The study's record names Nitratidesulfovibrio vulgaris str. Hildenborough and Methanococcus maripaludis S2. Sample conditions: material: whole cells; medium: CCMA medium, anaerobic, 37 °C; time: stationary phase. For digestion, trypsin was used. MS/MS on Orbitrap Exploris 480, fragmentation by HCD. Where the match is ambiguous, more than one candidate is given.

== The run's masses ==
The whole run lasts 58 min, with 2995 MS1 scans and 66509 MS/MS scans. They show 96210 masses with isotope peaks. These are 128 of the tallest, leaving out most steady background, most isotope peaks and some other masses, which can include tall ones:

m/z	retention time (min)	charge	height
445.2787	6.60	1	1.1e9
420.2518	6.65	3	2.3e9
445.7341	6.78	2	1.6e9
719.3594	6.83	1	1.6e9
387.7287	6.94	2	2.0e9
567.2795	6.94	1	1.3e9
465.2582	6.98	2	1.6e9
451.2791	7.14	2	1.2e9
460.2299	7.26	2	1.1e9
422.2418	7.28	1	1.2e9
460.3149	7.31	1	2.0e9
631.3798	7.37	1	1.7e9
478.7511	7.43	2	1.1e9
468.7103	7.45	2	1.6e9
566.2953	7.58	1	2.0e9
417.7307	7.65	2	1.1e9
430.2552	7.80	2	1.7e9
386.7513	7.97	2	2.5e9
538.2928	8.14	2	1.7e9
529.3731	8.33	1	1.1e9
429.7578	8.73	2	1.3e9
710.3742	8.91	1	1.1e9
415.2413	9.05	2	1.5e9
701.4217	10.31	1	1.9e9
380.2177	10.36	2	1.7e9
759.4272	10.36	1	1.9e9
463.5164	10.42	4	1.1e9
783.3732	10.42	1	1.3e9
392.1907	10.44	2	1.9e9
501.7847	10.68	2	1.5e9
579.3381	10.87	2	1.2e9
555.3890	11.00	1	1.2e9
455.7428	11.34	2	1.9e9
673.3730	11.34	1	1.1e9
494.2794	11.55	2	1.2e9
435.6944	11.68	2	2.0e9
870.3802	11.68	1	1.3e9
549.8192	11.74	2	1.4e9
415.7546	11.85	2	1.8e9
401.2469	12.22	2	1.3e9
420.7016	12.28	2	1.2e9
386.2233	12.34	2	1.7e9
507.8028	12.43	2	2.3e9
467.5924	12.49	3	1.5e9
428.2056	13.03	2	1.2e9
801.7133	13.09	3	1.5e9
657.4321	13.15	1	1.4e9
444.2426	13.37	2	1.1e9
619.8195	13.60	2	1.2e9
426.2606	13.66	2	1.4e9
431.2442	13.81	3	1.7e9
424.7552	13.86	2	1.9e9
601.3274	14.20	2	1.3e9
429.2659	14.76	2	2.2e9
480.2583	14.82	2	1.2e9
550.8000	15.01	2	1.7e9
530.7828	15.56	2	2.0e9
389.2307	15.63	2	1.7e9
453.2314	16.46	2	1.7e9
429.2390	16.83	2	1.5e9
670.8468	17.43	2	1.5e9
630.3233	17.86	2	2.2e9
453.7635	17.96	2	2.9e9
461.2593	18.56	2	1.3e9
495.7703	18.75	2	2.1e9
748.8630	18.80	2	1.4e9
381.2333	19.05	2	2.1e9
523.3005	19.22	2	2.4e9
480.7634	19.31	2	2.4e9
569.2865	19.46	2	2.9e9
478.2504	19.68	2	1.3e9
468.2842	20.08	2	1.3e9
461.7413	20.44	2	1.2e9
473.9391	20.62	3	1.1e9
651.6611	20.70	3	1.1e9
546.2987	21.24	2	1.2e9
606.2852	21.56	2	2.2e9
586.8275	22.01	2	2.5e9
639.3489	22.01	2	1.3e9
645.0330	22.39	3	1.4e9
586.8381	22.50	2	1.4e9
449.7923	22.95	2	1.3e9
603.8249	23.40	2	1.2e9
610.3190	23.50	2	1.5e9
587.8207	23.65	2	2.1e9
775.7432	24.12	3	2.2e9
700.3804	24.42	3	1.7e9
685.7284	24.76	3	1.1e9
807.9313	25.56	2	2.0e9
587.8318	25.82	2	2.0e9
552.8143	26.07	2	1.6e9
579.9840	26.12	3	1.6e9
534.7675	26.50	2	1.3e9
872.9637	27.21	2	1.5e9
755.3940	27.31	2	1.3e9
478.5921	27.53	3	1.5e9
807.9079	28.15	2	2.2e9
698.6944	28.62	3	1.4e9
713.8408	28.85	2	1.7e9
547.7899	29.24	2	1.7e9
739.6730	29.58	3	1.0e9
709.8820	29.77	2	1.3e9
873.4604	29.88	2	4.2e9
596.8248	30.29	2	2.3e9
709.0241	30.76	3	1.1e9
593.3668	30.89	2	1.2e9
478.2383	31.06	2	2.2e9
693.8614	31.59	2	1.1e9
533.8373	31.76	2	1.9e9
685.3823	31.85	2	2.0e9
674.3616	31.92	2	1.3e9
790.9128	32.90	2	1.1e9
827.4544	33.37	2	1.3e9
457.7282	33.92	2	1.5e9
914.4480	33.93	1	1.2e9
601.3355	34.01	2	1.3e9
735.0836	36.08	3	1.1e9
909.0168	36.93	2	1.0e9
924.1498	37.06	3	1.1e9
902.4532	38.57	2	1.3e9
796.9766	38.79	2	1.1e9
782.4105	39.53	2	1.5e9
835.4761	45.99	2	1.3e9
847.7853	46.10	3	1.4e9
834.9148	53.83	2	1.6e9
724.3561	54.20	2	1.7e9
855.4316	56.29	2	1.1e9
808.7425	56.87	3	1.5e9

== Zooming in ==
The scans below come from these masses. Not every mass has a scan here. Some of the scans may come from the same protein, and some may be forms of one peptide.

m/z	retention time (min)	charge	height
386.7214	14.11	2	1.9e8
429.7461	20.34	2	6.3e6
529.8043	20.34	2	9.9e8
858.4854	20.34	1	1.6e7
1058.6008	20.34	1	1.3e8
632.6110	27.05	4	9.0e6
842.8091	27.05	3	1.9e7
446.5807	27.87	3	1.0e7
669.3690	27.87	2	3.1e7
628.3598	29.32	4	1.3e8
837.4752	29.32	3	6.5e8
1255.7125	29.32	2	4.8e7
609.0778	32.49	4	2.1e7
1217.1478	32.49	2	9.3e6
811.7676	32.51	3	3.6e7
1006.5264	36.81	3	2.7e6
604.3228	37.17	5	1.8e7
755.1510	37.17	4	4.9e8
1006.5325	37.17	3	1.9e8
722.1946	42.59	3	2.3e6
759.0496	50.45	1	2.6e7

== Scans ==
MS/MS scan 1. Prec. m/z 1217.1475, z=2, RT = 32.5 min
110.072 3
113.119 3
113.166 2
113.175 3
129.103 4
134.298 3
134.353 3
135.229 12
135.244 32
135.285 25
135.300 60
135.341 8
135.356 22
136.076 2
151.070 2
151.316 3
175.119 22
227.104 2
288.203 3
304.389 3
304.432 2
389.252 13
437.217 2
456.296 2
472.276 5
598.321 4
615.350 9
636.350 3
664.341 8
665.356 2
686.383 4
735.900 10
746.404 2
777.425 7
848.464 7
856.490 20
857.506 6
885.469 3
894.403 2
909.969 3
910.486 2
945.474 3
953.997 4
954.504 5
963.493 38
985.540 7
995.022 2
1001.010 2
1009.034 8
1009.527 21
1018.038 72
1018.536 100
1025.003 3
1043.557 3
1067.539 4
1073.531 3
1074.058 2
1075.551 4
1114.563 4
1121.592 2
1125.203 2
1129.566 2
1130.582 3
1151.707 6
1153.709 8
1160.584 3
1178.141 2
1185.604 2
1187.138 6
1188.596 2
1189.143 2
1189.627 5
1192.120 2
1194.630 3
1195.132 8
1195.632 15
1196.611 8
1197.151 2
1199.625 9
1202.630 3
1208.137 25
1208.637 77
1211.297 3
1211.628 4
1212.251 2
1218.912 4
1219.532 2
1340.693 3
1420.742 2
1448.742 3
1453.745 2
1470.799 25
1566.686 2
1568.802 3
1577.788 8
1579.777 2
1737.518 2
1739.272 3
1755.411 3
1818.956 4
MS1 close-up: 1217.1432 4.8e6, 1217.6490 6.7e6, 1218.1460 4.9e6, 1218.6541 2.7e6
Fragment annotation: 110.072 Imm-H, 175.119 y(1), 227.104 internal-PE, 288.203 y(2), 389.252 y(3), 437.217 internal-HLAD, 598.321 y(5)-NH3, 615.350 y(5), 636.350 a(6), 664.341 b(6), 686.383 y(6), 735.900 y(13)++, 777.425 b(7), 848.464 b(8), 856.490 y(8), 885.469 y(16)++, 909.969 b(17)++, 945.474 b(9)-H2O, 953.997 y(17)++, 954.504 y(17)++ isotope, 963.493 b(9), 985.540 y(9), 1009.034 y(18)-H2O++, 1009.527 y(18)-NH3++, 1018.038 y(18)++, 1018.536 y(18)++ isotope, 1073.531 b(20)++, 1075.551 y(19)++, 1114.563 y(10), 1121.592 b(21)-NH3++, 1208.137 precursor-H2O++, 1208.637 precursor-NH3++, 1340.693 y(12)-NH3, 1448.742 b(13), 1453.745 y(13)-NH3, 1470.799 y(13), 1568.802 y(14)-NH3, 1577.788 b(14), 1818.956 b(17)
Assignment: GLLDQHLADLSREEGLAPETIR, confident
Source protein: Phosphomethylpyrimidine synthase (thiC, Q72C73, Nitratidesulfovibrio vulgaris)

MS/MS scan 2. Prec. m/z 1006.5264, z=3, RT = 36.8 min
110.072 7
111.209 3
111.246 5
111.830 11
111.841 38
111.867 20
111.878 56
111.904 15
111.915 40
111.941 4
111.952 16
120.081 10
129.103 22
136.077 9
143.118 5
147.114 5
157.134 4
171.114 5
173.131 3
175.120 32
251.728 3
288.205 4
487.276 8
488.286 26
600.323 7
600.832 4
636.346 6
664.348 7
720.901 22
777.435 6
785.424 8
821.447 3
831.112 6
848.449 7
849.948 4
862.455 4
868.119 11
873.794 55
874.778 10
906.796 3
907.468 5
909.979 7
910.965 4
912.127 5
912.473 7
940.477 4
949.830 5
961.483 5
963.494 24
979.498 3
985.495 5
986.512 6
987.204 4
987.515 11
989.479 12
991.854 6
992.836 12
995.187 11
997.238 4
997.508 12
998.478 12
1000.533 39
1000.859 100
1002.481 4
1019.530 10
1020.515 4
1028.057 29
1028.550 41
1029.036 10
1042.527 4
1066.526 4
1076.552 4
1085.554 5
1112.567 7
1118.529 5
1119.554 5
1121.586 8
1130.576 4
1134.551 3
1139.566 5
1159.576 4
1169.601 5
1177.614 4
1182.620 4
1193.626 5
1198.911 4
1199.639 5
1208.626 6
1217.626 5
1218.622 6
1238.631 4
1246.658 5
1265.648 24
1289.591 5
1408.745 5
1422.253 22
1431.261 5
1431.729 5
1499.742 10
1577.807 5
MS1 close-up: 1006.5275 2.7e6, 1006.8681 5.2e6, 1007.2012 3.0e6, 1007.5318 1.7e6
Against scan 1, this peptide measures about 584.28 Da heavier. Recurring here: scan 1's b(6), b(7), b(8), b(9), b(14), b(17)++ and y(1). Shifted by that mass, divided by the ion's charge: that scan's y(5) to 1199.639 (y(10) here), y(13)++ to 1028.057 (y(18)++ here), y(16)++ to 1177.614 (y(21)++ here).
Fragment annotation: 110.072 Imm-H, 143.118 a(2), 171.114 b(2), 175.120 y(1), 487.276 y(8)++, 488.286 y(4), 600.323 y(10)++, 636.346 a(6), 664.348 b(6), 720.901 y(13)++, 777.435 b(7), 785.424 y(14)++, 848.449 b(8), 849.948 y(15)++, 909.979 b(17)++, 949.830 y(25)+++, 963.494 b(9), 1000.533 precursor-H2O+++, 1000.859 precursor-NH3+++, 1019.530 y(18)-NH3++, 1028.057 y(18)++, 1028.550 y(18)++ isotope, 1076.552 b(10), 1085.554 y(19)++, 1112.567 y(20)-NH3++, 1121.586 b(21)-NH3++, 1177.614 y(21)++, 1182.620 y(10)-NH3, 1199.639 y(10), 1265.648 b(23)++, 1422.253 b(26)++, 1431.729 b(13)-NH3, 1577.807 b(14)
Assignment: GLLDQHLADLSREEGLAPETIRDAIER, fairly confident
Source protein: Phosphomethylpyrimidine synthase (thiC, Q72C73, Nitratidesulfovibrio vulgaris)

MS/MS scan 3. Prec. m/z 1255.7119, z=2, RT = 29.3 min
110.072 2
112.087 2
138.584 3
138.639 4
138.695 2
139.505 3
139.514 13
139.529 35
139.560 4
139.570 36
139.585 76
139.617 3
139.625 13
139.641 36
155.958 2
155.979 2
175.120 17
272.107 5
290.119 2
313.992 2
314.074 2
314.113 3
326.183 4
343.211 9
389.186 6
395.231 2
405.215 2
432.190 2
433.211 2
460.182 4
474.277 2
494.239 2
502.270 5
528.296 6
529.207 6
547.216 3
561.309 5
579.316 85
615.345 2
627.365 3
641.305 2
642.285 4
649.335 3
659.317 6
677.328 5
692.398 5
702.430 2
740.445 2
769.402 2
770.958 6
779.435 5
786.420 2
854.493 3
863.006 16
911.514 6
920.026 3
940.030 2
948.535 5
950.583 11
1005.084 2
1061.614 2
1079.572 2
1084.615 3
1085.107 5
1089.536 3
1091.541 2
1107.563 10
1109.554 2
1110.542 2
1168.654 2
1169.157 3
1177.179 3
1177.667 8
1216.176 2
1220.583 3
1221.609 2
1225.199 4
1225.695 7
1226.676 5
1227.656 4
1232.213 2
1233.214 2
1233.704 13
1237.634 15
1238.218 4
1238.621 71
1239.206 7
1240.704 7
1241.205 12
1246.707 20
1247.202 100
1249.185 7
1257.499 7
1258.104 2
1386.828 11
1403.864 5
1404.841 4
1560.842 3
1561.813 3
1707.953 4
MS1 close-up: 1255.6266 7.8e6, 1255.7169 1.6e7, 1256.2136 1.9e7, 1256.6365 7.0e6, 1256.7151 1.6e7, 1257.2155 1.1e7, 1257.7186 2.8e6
Fragment annotation: 110.072 Imm-H, 112.087 Imm-R-NH3, 175.120 y(1), 272.107 b(3)-H2O, 290.119 b(3), 326.183 y(3)-NH3, 343.211 y(3), 389.186 b(4), 474.277 a(5), 502.270 b(5), 528.296 y(5), 615.345 b(6), 627.365 y(6), 702.430 y(13)++, 740.445 y(7), 769.402 b(8)-NH3, 770.958 y(14)++, 786.420 b(8), 854.493 y(16)-NH3++, 863.006 y(16)++, 911.514 y(17)-NH3++, 920.026 y(17)++, 940.030 y(18)-NH3++, 948.535 y(18)++, 950.583 y(9), 1005.084 y(19)++, 1061.614 y(20)++, 1079.572 a(11), 1084.615 b(21)++, 1089.536 b(11)-H2O, 1107.563 b(11), 1168.654 b(23)++, 1169.157 b(23)++ isotope, 1246.707 precursor-H2O++, 1247.202 precursor-NH3++, 1386.828 y(13)-NH3, 1403.864 y(13), 1560.842 b(15), 1707.953 y(16)-NH3
Assignment: GTMVLLGNPSHPSLRPILVGQPAR, confident
Source protein: Phosphomethylpyrimidine synthase (thiC, Q72C73, Nitratidesulfovibrio vulgaris)

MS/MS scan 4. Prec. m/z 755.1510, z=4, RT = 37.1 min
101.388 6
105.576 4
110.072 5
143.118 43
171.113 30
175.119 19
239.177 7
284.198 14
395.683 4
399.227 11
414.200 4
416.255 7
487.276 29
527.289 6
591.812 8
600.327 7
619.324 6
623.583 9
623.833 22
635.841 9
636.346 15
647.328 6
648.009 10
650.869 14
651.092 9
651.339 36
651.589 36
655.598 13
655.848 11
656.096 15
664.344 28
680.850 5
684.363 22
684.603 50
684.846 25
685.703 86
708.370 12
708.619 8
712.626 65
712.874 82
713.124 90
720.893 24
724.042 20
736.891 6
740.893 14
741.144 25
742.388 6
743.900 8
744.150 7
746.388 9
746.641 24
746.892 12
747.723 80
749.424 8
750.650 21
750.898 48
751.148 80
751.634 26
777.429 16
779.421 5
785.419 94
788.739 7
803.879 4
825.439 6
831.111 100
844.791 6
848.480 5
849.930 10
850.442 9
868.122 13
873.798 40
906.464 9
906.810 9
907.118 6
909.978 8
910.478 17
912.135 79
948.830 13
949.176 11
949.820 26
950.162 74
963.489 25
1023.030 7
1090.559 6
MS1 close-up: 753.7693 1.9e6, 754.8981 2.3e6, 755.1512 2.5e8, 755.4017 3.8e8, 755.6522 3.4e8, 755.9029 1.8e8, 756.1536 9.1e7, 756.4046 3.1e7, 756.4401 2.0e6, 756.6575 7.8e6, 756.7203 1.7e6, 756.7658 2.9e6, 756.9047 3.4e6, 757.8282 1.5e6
Same neutral mass as scan 2, at another charge and at about the same time. Shared peaks include that scan's b(17)++, y(1), y(8)++, y(10)++, y(13)++, y(14)++, y(15)++ and y(25)+++.
Fragment annotation: 110.072 Imm-H, 143.118 a(2), 171.113 b(2), 175.119 y(1), 284.198 b(3), 399.227 b(4), 487.276 y(8)++, 527.289 b(5), 591.812 y(10)-NH3++, 600.327 y(10)++, 635.841 y(11)++, 636.346 a(6), 648.009 y(17)+++, 664.344 b(6), 685.703 y(18)+++, 712.626 y(25)++++, 712.874 y(25)++++ isotope, 713.124 y(25)++++ 2nd isotope, 720.893 y(13)++, 724.042 y(19)+++, 740.893 y(26)++++, 741.144 y(26)++++ isotope, 742.388 y(6)-NH3, 747.723 y(20)+++, 750.650 precursor-H2O++++, 750.898 precursor-NH3++++, 751.148 precursor-NH3++++ isotope, 777.429 b(7), 785.419 y(14)++, 831.111 y(22)+++, 849.930 y(15)++, 873.798 y(23)+++, 909.978 b(17)++, 910.478 b(17)++ isotope, 912.135 y(24)+++, 949.820 y(25)+++, 950.162 y(25)+++ isotope, 963.489 b(9), 1023.030 b(19)++
Assignment: GLLDQHLADLSREEGLAPETIRDAIER, confident
Source protein: Phosphomethylpyrimidine synthase (thiC, Q72C73, Nitratidesulfovibrio vulgaris)

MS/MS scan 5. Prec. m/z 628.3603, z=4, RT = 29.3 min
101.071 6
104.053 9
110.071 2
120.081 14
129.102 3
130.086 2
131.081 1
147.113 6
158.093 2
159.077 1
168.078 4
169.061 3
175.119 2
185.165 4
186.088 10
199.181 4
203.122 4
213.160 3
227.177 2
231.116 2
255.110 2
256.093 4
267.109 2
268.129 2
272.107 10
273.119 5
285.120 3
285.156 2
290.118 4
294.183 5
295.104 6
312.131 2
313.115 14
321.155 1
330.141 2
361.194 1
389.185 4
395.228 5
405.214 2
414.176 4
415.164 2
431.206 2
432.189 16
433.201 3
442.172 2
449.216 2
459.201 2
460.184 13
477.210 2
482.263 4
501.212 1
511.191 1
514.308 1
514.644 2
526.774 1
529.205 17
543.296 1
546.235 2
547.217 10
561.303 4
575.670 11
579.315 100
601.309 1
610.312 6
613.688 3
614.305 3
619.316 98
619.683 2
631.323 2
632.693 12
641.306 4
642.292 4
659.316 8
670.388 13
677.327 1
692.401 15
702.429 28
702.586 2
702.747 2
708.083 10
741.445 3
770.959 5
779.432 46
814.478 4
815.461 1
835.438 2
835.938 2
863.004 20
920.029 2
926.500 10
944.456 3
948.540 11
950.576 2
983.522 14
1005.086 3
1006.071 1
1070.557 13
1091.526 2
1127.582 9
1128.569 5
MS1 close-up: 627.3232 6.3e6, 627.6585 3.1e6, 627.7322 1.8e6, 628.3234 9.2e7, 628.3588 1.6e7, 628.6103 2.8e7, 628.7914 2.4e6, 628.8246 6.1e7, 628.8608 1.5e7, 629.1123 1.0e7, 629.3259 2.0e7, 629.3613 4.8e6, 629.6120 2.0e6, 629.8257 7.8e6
The same neutral mass as scan 3, in a different charge state and at about the same time. The peaks in common include that scan's y(1), y(9), y(13)++, y(14)++, y(16)++, y(17)++, y(18)++ and y(19)++.
Fragment annotation: 101.071 Imm-Q, 104.053 Imm-M, 110.071 Imm-H, 131.081 a(2), 158.093 y(1)-NH3, 159.077 b(2), 175.119 y(1), 272.107 b(3)-H2O, 285.156 internal-LGN, 290.118 b(3), 361.194 a(4), 389.185 b(4), 514.308 y(14)+++, 514.644 y(14)+++ isotope, 575.670 y(16)+++, 613.688 y(17)+++, 632.693 y(18)+++, 670.388 y(19)+++, 702.429 y(13)++, 708.083 y(20)+++, 770.959 y(14)++, 779.432 b(23)+++, 814.478 y(15)++, 863.004 y(16)++, 920.029 y(17)++, 948.540 y(18)++, 950.576 y(9), 1005.086 y(19)++
Assignment: GTMVLLGNPSHPSLRPILVGQPAR, confident
Source protein: Phosphomethylpyrimidine synthase (thiC, Q72C73, Nitratidesulfovibrio vulgaris)
Probably co-isolated: QGSGFSIPSTFK, 2+, precursor 628.32. Ions: 147.113 y(1), 186.088 b(2), 273.119 b(3), 294.183 y(2), 330.141 b(4), 395.228 y(3), 477.210 b(5), 482.263 y(4), 579.315 y(5), 677.327 b(7), 692.401 y(6), 926.500 y(8), 983.522 y(9), 1070.557 y(10), 1127.582 y(11)

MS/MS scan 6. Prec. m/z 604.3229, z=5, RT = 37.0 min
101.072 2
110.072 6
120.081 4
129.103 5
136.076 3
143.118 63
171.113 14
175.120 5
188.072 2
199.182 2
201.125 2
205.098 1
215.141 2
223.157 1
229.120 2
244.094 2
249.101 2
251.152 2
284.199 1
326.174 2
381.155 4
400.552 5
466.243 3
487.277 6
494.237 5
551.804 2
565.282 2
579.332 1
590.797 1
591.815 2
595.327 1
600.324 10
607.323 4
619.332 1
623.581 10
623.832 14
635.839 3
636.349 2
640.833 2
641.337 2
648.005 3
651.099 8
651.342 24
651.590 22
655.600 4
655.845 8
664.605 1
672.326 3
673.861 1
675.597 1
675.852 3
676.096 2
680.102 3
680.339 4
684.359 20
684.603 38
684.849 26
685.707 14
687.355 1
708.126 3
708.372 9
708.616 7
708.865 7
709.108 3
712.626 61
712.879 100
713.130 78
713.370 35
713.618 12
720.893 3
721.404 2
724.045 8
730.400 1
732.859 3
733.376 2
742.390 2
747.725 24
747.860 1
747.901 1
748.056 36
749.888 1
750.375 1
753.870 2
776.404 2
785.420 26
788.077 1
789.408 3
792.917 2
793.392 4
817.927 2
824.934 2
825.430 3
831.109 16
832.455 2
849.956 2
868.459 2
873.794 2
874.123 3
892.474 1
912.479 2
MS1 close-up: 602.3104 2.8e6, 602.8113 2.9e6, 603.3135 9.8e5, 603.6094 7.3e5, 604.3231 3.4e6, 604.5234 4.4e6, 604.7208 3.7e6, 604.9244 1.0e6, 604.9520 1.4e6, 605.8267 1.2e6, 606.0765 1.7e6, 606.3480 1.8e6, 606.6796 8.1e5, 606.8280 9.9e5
Same neutral mass as scan 4, at another charge and at about the same time. The peaks in common include scan 4's y(13)++, y(14)++, y(17)+++, y(18)+++, y(19)+++, y(20)+++, y(22)+++ and y(23)+++.
Fragment annotation: 101.072 Imm-Q, 110.072 Imm-H, 143.118 a(2), 171.113 b(2), 175.120 y(1), 284.199 b(3), 381.155 internal-DQH, 400.552 y(10)+++, 487.277 y(8)++, 494.237 internal-LDQH, 551.804 y(9)++, 591.815 y(10)-NH3++, 600.324 y(10)++, 635.839 y(11)++, 648.005 y(17)+++, 685.707 y(18)+++, 720.893 y(13)++, 724.045 y(19)+++, 742.390 y(6)-NH3, 747.725 y(20)+++, 748.056 y(20)+++ isotope, 776.404 y(14)-H2O++, 785.420 y(14)++, 789.408 b(14)++, 831.109 y(22)+++, 873.794 y(23)+++, 874.123 y(23)+++ isotope
Assignment: GLLDQHLADLSREEGLAPETIRDAIER, confident
Source protein: Phosphomethylpyrimidine synthase (thiC, Q72C73, Nitratidesulfovibrio vulgaris)

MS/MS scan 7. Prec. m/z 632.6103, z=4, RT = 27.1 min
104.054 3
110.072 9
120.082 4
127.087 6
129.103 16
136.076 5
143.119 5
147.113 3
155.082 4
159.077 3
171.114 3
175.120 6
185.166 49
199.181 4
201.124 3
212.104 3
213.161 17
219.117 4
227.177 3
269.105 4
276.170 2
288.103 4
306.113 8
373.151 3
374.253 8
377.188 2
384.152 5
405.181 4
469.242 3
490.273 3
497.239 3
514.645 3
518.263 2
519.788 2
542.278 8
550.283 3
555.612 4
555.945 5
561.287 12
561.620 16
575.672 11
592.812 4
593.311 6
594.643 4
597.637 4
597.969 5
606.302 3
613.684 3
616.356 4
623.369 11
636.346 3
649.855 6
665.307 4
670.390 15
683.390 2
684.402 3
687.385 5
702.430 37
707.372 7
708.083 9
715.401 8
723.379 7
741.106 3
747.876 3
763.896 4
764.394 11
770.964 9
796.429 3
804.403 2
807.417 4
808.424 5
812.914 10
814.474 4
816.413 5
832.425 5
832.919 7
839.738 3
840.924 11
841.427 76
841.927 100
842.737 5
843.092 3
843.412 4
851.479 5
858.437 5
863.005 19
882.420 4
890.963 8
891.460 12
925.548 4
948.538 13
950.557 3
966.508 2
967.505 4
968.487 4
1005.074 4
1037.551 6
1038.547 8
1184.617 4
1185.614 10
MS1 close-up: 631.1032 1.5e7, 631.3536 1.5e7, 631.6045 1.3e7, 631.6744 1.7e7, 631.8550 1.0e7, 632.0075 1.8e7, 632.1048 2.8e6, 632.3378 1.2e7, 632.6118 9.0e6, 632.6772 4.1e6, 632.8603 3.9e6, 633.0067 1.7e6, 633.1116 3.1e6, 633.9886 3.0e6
Fragment annotation: 104.054 Imm-M, 110.072 Imm-H, 159.077 b(2), 175.120 y(1), 288.103 b(3)-H2O, 306.113 b(3), 377.188 a(4), 405.181 b(4), 490.273 a(5), 518.263 b(5), 575.672 y(16)+++, 613.684 y(17)+++, 616.356 precursor-CH4SO++++, 670.390 y(19)+++, 702.430 y(13)++, 708.083 y(20)+++, 741.106 y(21)+++, 770.964 y(14)++, 814.474 y(15)++, 863.005 y(16)++, 948.538 y(18)++, 968.487 b(10)-H2O, 1005.074 y(19)++
Assignment: GTM[Oxidation]VLLGNPSHPSLRPILVGQPAR isolated at M+1, fairly confident
Source protein: Phosphomethylpyrimidine synthase (thiC, Q72C73, Nitratidesulfovibrio vulgaris)

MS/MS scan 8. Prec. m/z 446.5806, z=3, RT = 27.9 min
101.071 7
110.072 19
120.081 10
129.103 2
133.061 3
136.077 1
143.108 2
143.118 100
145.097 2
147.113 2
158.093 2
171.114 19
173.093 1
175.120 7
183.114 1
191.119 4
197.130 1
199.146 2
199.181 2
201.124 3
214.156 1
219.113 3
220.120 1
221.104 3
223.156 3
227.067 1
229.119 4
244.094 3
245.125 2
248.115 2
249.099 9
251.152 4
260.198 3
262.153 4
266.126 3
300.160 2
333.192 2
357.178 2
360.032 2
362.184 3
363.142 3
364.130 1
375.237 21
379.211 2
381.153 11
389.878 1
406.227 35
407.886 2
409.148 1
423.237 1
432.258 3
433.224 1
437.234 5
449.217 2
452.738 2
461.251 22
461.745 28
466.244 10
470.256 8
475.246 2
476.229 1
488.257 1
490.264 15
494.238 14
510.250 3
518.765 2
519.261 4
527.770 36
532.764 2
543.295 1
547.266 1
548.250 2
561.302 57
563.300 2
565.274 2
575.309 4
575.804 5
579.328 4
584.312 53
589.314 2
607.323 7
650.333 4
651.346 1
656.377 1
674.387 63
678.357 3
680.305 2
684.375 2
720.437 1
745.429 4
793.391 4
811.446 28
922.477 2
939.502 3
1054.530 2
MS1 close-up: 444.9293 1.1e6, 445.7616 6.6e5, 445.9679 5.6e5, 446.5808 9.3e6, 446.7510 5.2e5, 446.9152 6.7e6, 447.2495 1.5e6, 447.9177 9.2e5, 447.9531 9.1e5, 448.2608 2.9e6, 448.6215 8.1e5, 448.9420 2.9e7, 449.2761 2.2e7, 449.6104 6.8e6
Compared with scan 1, this peptide measures about 1095.56 Da lighter. The peaks in common include scan 1's y(1). Moved by the same mass, divided by the ion's charge: that scan's y(13) to 375.237 (y(3) here), y(17)++ to 406.227 (y(7)++ here), y(18)++ to 470.256 (y(8)++ here), y(19)++ to 527.770 (y(9)++ here).
Fragment annotation: 101.071 Imm-Q, 110.072 Imm-H, 143.118 a(2), 158.093 y(1)-NH3, 171.114 b(2), 175.120 y(1), 183.114 internal-LS-H2O, 201.124 internal-LS, 223.156 internal-HL-CO, 229.119 internal-LD, 244.094 internal-DQ, 245.125 y(2)-NH3, 251.152 internal-HL, 262.153 y(2), 266.126 internal-QH, 357.178 internal-LDQ, 375.237 y(3), 379.211 internal-QHL, 381.153 internal-DQH, 389.878 y(10)+++, 406.227 y(7)++, 461.251 y(8)-H2O++, 461.745 y(8)-NH3++, 470.256 y(8)++, 490.264 y(4), 494.238 internal-LDQH, 518.765 y(9)-H2O++, 519.261 y(9)-NH3++, 527.770 y(9)++, 543.295 y(5)-H2O, 561.302 y(5), 575.309 y(10)-H2O++, 575.804 y(10)-NH3++, 584.312 y(10)++, 656.377 y(6)-H2O, 674.387 y(6), 811.446 y(7), 922.477 y(8)-NH3, 939.502 y(8), 1054.530 y(9)
Assignment: GLLDQHLADLSR, confident
Source protein: Phosphomethylpyrimidine synthase (thiC, Q72C73, Nitratidesulfovibrio vulgaris)

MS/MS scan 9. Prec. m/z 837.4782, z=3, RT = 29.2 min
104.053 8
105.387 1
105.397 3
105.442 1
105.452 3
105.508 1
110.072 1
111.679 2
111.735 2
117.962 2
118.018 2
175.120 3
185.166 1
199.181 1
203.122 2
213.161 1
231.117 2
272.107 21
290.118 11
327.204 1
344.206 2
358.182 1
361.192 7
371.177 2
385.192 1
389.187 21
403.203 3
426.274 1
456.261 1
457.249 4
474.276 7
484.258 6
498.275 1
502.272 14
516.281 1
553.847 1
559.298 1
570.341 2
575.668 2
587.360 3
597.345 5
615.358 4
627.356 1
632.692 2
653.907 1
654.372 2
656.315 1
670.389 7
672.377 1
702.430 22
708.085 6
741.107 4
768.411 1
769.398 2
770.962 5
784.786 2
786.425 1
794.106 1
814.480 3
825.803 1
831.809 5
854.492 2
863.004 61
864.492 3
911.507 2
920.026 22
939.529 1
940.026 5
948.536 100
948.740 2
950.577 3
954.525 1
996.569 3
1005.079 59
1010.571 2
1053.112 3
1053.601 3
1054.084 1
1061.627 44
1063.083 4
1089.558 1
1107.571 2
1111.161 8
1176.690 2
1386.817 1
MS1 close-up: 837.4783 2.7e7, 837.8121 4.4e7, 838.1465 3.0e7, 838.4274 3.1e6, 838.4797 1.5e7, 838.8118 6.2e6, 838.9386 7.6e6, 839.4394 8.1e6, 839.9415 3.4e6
The same neutral mass as scan 5, in a different charge state and at about the same time. Shared peaks include that scan's y(9), y(13)++, y(14)++, y(15)++, y(16)++, y(17)++, y(18)++ and y(19)++.
Fragment annotation: 104.053 Imm-M, 110.072 Imm-H, 175.120 y(1), 185.166 internal-VL-CO, 203.122 internal-MV-CO, 213.161 internal-VL, 231.117 internal-MV, 272.107 b(3)-H2O, 290.118 b(3), 361.192 a(4), 371.177 b(4)-H2O, 389.187 b(4), 474.276 a(5), 484.258 b(5)-H2O, 502.272 b(5), 553.847 y(10)++, 587.360 a(6), 597.345 b(6)-H2O, 615.358 b(6), 627.356 y(6), 653.907 y(12)++, 654.372 b(7)-H2O, 672.377 b(7), 702.430 y(13)++, 741.107 y(21)+++, 768.411 b(8)-H2O, 769.398 b(8)-NH3, 770.962 y(14)++, 784.786 y(22)+++, 786.425 b(8), 814.480 y(15)++, 831.809 precursor-NH3+++, 854.492 y(16)-NH3++, 863.004 y(16)++, 911.507 y(17)-NH3++, 920.026 y(17)++, 939.529 y(18)-H2O++, 940.026 y(18)-NH3++, 948.536 y(18)++, 950.577 y(9), 996.569 y(19)-NH3++, 1005.079 y(19)++, 1053.112 y(20)-NH3++, 1061.627 y(20)++, 1089.558 b(11)-H2O, 1107.571 b(11), 1111.161 y(21)++, 1176.690 y(22)++, 1386.817 y(13)-NH3
Assignment: GTMVLLGNPSHPSLRPILVGQPAR, confident
Source protein: Phosphomethylpyrimidine synthase (thiC, Q72C73, Nitratidesulfovibrio vulgaris)

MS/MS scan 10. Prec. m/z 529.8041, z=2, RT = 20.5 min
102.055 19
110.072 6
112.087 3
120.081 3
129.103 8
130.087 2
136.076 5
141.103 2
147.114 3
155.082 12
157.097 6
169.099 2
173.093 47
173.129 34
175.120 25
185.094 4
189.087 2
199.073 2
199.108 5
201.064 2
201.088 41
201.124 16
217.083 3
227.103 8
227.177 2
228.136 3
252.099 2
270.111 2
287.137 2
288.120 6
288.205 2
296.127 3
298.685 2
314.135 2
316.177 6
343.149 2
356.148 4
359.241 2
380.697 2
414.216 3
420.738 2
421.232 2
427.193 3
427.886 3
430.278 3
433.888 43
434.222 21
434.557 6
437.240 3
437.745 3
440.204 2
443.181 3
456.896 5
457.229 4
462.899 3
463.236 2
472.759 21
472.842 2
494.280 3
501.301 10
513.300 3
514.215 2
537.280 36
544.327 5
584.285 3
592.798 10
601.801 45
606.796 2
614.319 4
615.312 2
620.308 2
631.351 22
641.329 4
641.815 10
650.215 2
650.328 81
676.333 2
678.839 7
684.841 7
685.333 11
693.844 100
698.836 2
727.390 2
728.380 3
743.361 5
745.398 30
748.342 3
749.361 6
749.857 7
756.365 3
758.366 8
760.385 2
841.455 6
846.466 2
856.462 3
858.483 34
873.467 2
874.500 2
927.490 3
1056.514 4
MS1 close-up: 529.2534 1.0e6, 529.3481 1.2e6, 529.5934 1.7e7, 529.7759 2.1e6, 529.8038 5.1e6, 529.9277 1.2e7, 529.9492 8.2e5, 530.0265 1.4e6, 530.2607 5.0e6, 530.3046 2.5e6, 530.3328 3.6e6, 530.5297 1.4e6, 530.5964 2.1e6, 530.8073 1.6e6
Fragment annotation: 112.087 Imm-R-NH3, 173.129 a(2), 175.120 y(1), 201.124 b(2), 288.205 y(2), 316.177 y(6)++, 359.241 y(3), 420.738 y(8)-H2O++, 421.232 y(8)-NH3++, 430.278 y(4), 544.327 y(5), 631.351 y(6), 727.390 y(7)-H2O, 745.398 y(7), 841.455 y(8)-NH3, 858.483 y(8)
Assignment: SILNSNAALR, confident
Source protein: Phosphomethylpyrimidine synthase (thiC, Q72C73, Nitratidesulfovibrio vulgaris)
Probably co-isolated: AESPEEALEHYRR, 3+, precursor 529.59. Ions: 201.088 b(2), 288.120 b(3), 514.215 b(5), 760.385 y(5), 873.467 y(6)

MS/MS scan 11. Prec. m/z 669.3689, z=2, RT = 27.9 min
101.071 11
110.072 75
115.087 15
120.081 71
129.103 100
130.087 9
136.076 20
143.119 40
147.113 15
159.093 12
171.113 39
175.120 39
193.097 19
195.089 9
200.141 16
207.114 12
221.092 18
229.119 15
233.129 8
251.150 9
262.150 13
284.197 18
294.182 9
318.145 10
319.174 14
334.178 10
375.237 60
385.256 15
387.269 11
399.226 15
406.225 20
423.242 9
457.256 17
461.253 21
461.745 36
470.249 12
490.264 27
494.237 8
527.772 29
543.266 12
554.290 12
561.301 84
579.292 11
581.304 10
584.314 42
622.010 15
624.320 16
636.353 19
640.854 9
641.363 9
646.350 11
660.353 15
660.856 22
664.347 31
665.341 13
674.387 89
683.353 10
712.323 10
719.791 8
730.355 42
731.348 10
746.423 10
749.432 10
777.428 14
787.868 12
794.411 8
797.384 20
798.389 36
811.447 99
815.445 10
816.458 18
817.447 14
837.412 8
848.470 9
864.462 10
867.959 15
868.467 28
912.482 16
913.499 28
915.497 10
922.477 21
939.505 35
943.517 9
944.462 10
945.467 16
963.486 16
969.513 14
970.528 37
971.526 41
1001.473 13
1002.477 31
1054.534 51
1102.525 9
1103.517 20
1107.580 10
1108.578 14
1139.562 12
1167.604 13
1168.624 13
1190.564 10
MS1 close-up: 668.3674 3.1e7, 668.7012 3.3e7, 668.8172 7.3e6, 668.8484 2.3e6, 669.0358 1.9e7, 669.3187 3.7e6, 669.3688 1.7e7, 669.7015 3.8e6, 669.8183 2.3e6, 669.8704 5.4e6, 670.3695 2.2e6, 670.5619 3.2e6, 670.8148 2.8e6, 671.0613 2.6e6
The same neutral mass as scan 8, at another charge and at about the same time. Shared peaks include scan 8's y(5), y(6), y(7), y(7)++, y(8), y(9), y(9)++ and y(10)++.
Fragment annotation: 101.071 Imm-Q, 110.072 Imm-H, 143.119 a(2), 171.113 b(2), 175.120 y(1), 229.119 internal-LD, 251.150 internal-HL, 262.150 y(2), 284.197 b(3), 375.237 y(3), 399.226 b(4), 406.225 y(7)++, 461.253 y(8)-H2O++, 461.745 y(8)-NH3++, 490.264 y(4), 494.237 internal-LDQH, 527.772 y(9)++, 561.301 y(5), 584.314 y(10)++, 636.353 a(6), 640.854 y(11)++, 660.353 precursor-H2O++, 660.856 precursor-NH3++, 664.347 b(6), 674.387 y(6), 749.432 a(7), 777.428 b(7), 794.411 y(7)-NH3, 811.447 y(7), 848.470 b(8), 922.477 y(8)-NH3, 939.505 y(8), 963.486 b(9), 1054.534 y(9), 1167.604 y(10)
Assignment: GLLDQHLADLSR, confident
Source protein: Phosphomethylpyrimidine synthase (thiC, Q72C73, Nitratidesulfovibrio vulgaris)
Probably co-isolated: FSTGFESYVGSR, 2+, precursor 668.81. Ions: 319.174 y(3), 581.304 y(5), 797.384 y(7), 1001.473 y(9), 1102.525 y(10)

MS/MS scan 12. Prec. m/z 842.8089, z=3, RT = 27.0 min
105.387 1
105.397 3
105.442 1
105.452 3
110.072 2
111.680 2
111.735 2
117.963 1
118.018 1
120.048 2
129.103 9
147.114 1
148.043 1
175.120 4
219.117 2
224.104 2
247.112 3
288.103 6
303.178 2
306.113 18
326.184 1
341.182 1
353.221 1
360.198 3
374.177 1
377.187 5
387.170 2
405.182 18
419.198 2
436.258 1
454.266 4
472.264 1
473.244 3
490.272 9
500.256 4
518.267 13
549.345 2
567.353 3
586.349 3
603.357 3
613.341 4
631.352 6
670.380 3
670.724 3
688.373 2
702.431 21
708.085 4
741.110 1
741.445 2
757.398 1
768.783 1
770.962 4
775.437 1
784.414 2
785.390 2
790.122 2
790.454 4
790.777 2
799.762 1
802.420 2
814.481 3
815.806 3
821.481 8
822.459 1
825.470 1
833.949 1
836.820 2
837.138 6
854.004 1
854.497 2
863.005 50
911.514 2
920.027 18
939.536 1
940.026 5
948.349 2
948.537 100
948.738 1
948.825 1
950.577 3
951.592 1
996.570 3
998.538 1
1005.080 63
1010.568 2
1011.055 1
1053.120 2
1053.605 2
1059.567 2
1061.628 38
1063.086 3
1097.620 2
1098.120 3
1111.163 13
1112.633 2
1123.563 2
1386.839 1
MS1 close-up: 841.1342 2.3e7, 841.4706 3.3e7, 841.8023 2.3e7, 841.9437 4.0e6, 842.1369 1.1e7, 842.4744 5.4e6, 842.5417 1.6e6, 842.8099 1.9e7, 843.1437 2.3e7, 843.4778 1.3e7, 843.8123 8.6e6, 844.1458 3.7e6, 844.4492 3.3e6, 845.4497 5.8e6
Relative to scan 9, the neutral mass is about 15.99 Da heavier. Recurring here: scan 9's y(15)++, y(16)++, y(17)++, y(18)++, y(19)++, y(20)++, y(21)++ and y(21)+++. Moved by the same mass: that scan's b(3) to 306.113, b(4) to 405.182, b(5) to 518.267, b(6) to 631.352, b(7) to 688.373.
Fragment annotation: 110.072 Imm-H, 175.120 y(1), 219.117 internal-M[Oxidation]V-CO, 247.112 internal-M[Oxidation]V, 288.103 b(3)-H2O, 306.113 b(3), 326.184 y(3)-NH3, 341.182 b(4)-CH4SO, 360.198 internal-M[Oxidation]VL, 377.187 a(4), 387.170 b(4)-H2O, 405.182 b(4), 454.266 b(5)-CH4SO, 490.272 a(5), 500.256 b(5)-H2O, 518.267 b(5), 567.353 b(6)-CH4SO, 603.357 a(6), 613.341 b(6)-H2O, 631.352 b(6), 688.373 b(7), 702.431 y(13)++, 741.110 y(21)+++, 741.445 y(21)+++ isotope, 770.962 y(14)++, 785.390 b(8)-NH3, 790.122 y(22)+++, 790.454 y(22)+++ isotope, 802.420 b(8), 814.481 y(15)++, 821.481 precursor-CH4SO+++, 837.138 precursor-NH3+++, 854.004 y(16)-H2O++, 854.497 y(16)-NH3++, 863.005 y(16)++, 911.514 y(17)-NH3++, 920.027 y(17)++, 939.536 y(18)-H2O++, 940.026 y(18)-NH3++, 948.537 y(18)++, 950.577 y(9), 996.570 y(19)-NH3++, 1005.080 y(19)++, 1059.567 b(11)-CH4SO, 1061.628 y(20)++, 1111.163 y(21)++, 1123.563 b(11), 1386.839 y(13)-NH3
Assignment: GTM[Oxidation]VLLGNPSHPSLRPILVGQPAR, fairly confident
Source protein: Phosphomethylpyrimidine synthase (thiC, Q72C73, Nitratidesulfovibrio vulgaris)

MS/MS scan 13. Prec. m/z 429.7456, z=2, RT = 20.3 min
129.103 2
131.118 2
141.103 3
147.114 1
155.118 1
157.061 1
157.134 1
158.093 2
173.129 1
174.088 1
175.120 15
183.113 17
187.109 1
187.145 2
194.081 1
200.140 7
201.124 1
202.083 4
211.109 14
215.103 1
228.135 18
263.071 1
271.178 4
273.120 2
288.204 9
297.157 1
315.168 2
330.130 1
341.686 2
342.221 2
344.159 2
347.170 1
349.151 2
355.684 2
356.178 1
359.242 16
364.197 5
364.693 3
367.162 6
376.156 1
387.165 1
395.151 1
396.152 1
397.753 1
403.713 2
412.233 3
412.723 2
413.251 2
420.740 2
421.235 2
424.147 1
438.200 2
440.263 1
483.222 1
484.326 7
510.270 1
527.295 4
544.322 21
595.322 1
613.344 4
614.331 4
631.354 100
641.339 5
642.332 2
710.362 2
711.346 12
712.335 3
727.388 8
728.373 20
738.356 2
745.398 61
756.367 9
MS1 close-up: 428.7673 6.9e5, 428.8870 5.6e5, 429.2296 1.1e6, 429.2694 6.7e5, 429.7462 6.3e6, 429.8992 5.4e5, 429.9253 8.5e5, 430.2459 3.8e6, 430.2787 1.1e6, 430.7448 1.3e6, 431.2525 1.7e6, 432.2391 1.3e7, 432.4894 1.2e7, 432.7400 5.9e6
Compared with scan 10, the neutral mass is about 200.12 Da lighter. The two peak together, so the shorter may have broken off the longer in the ion source. The peaks in common include that scan's y(1), y(2), y(3), y(5), y(6) and y(7).
Fragment annotation: 158.093 y(1)-NH3, 174.088 internal-NS-CO, 175.120 y(1), 200.140 a(2), 202.083 internal-NS, 211.109 b(2)-NH3, 228.135 b(2), 271.178 y(2)-NH3, 273.120 internal-SNA, 288.204 y(2), 297.157 b(3)-H2O, 315.168 b(3), 344.159 internal-SNAA, 359.242 y(3), 364.197 y(7)-H2O++, 364.693 y(7)-NH3++, 387.165 internal-NSNA, 413.251 y(4)-NH3, 420.740 precursor-H2O++, 421.235 precursor-NH3++, 483.222 b(5)-NH3, 527.295 y(5)-NH3, 544.322 y(5), 613.344 y(6)-H2O, 614.331 y(6)-NH3, 631.354 y(6), 727.388 y(7)-H2O, 728.373 y(7)-NH3, 745.398 y(7)
Assignment: LNSNAALR, confident
Source protein: Phosphomethylpyrimidine synthase (thiC, Q72C73, Nitratidesulfovibrio vulgaris)

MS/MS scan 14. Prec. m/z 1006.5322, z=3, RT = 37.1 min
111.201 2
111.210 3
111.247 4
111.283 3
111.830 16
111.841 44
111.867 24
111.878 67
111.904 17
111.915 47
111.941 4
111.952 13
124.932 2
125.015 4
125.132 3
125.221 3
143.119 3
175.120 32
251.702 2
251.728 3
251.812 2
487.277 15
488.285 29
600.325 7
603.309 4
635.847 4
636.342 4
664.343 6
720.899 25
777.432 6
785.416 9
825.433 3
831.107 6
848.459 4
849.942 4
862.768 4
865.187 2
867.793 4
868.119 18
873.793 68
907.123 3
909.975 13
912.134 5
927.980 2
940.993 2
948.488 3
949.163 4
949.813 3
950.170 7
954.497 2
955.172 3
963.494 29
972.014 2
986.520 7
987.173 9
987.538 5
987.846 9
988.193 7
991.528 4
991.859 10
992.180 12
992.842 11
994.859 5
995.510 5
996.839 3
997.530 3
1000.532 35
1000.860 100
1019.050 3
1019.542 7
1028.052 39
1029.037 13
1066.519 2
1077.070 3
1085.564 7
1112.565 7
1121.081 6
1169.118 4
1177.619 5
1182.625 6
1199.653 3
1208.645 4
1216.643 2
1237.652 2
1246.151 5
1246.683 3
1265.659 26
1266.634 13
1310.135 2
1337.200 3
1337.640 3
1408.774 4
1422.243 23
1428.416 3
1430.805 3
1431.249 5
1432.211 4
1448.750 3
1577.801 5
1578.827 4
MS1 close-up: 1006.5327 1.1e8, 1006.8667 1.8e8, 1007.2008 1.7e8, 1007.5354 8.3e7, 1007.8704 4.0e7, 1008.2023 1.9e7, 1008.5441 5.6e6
The same neutral mass as scan 4, at another charge and at about the same time. The peaks in common include scan 4's y(1), y(8)++, y(10)++, y(11)++, y(13)++, y(14)++, y(15)++ and y(24)+++.
Fragment annotation: 143.119 a(2), 175.120 y(1), 487.277 y(8)++, 488.285 y(4), 600.325 y(10)++, 603.309 y(5), 635.847 y(11)++, 664.343 b(6), 720.899 y(13)++, 777.432 b(7), 785.416 y(14)++, 848.459 b(8), 849.942 y(15)++, 909.975 b(17)++, 912.134 y(24)+++, 927.980 y(16)++, 963.494 b(9), 1000.532 precursor-H2O+++, 1000.860 precursor-NH3+++, 1019.050 y(18)-H2O++, 1019.542 y(18)-NH3++, 1028.052 y(18)++, 1085.564 y(19)++, 1112.565 y(20)-NH3++, 1121.081 y(20)++, 1169.118 y(21)-NH3++, 1177.619 y(21)++, 1182.625 y(10)-NH3, 1199.653 y(10), 1237.652 y(22)-NH3++, 1246.151 y(22)++, 1265.659 b(23)++, 1422.243 b(26)++, 1448.750 b(13), 1577.801 b(14)
Assignment: GLLDQHLADLSREEGLAPETIRDAIER, confident
Source protein: Phosphomethylpyrimidine synthase (thiC, Q72C73, Nitratidesulfovibrio vulgaris)

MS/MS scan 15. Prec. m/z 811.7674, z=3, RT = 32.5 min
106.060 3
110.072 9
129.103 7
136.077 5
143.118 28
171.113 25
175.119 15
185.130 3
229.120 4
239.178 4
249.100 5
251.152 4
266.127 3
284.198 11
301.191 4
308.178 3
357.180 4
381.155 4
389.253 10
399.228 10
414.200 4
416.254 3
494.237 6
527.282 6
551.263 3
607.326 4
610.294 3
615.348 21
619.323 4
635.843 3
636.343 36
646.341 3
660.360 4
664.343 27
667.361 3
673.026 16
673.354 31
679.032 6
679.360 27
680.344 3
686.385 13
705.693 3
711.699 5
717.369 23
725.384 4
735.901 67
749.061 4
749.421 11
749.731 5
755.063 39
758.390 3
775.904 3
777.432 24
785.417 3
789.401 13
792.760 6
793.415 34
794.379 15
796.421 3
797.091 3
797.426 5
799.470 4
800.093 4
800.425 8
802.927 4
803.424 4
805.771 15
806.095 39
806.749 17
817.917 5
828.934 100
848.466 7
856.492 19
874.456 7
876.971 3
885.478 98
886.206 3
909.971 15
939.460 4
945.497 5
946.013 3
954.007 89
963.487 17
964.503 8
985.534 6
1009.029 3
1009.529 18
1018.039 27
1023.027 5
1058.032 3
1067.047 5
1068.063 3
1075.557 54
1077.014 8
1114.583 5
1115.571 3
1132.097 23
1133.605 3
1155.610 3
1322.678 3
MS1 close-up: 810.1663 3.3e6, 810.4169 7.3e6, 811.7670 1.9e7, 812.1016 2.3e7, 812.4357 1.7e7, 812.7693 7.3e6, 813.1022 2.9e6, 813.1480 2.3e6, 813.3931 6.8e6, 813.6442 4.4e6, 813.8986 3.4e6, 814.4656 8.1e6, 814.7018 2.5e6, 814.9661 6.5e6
Same neutral mass as scan 1, in a different charge state and at about the same time. Shared peaks include scan 1's y(8), y(9), y(10), y(13)++, y(16)++, y(17)++, y(18)++ and y(19)++.
Fragment annotation: 110.072 Imm-H, 143.118 a(2), 171.113 b(2), 175.119 y(1), 185.130 internal-LA, 229.120 internal-LD, 251.152 internal-HL, 266.127 internal-QH, 284.198 b(3), 308.178 y(5)++, 357.180 internal-LDQ, 381.155 internal-DQH, 389.253 y(3), 399.228 b(4), 494.237 internal-LDQH, 527.282 b(5), 615.348 y(5), 635.843 y(11)++, 660.360 b(12)++, 664.343 b(6), 679.360 y(12)++, 686.385 y(6), 717.369 y(19)+++, 735.901 y(13)++, 755.063 y(20)+++, 777.432 b(7), 789.401 b(14)++, 792.760 y(21)+++, 793.415 y(14)++, 799.470 y(7), 806.095 precursor-NH3+++, 817.917 b(15)++, 828.934 y(15)++, 848.466 b(8), 856.492 y(8), 874.456 b(16)++, 876.971 y(16)-NH3++, 885.478 y(16)++, 909.971 b(17)++, 954.007 y(17)++, 963.487 b(9), 985.534 y(9), 1009.029 y(18)-H2O++, 1009.529 y(18)-NH3++, 1018.039 y(18)++, 1023.027 b(19)++, 1075.557 y(19)++, 1114.583 y(10), 1132.097 y(20)++
Assignment: GLLDQHLADLSREEGLAPETIR, confident
Source protein: Phosphomethylpyrimidine synthase (thiC, Q72C73, Nitratidesulfovibrio vulgaris)

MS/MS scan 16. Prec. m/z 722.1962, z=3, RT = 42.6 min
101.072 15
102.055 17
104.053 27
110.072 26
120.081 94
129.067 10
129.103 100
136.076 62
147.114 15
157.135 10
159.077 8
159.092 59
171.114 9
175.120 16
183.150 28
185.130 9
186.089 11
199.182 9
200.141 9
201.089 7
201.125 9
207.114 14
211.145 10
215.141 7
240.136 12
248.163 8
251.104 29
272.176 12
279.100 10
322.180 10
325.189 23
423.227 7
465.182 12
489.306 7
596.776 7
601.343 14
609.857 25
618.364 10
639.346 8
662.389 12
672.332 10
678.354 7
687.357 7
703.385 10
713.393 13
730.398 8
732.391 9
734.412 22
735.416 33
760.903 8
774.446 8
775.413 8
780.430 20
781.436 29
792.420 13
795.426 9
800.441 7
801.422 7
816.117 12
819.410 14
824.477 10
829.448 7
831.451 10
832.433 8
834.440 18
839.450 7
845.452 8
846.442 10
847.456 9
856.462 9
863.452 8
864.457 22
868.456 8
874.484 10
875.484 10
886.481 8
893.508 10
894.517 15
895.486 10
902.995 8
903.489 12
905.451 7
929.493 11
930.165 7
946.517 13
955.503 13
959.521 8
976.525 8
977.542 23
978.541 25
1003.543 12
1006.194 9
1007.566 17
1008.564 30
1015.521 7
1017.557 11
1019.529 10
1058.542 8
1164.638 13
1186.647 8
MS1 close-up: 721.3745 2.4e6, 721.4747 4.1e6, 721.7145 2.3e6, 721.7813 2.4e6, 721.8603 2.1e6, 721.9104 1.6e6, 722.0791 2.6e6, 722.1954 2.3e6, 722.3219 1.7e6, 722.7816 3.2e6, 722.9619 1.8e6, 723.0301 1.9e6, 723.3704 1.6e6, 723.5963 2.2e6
Fragment annotation: nothing assigned
Assignment: no confident match

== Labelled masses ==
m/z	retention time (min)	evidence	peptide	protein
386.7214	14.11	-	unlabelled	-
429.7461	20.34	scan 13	LNSNAALR	thiC
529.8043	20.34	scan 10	SILNSNAALR	thiC
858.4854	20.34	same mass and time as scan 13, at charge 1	LNSNAALR	thiC
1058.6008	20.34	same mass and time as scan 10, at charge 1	SILNSNAALR	thiC
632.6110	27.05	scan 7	GTM[Oxidation]VLLGNPSHPSLRPILVGQPAR isolated at M+1	thiC
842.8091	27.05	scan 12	GTM[Oxidation]VLLGNPSHPSLRPILVGQPAR	thiC
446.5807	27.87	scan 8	GLLDQHLADLSR	thiC
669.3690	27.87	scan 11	GLLDQHLADLSR	thiC
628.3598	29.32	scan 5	GTMVLLGNPSHPSLRPILVGQPAR	thiC
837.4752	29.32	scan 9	GTMVLLGNPSHPSLRPILVGQPAR	thiC
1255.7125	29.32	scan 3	GTMVLLGNPSHPSLRPILVGQPAR	thiC
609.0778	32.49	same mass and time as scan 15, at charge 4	GLLDQHLADLSREEGLAPETIR	thiC
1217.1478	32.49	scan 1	GLLDQHLADLSREEGLAPETIR	thiC
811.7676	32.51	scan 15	GLLDQHLADLSREEGLAPETIR	thiC
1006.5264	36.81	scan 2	GLLDQHLADLSREEGLAPETIRDAIER	thiC
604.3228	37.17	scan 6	GLLDQHLADLSREEGLAPETIRDAIER	thiC
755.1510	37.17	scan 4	GLLDQHLADLSREEGLAPETIRDAIER	thiC
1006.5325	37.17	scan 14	GLLDQHLADLSREEGLAPETIRDAIER	thiC
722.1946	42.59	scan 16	unlabelled	-
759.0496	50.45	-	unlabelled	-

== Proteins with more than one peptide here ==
- Scans 1, 2, 3, 4, 5, 6, 7, 8, 9, 10, 11, 12, 13, 14 and 15: 6 peptides of Phosphomethylpyrimidine synthase (thiC, Q72C73, Nitratidesulfovibrio vulgaris). These scans cover residues 2-62 of its 429 residues.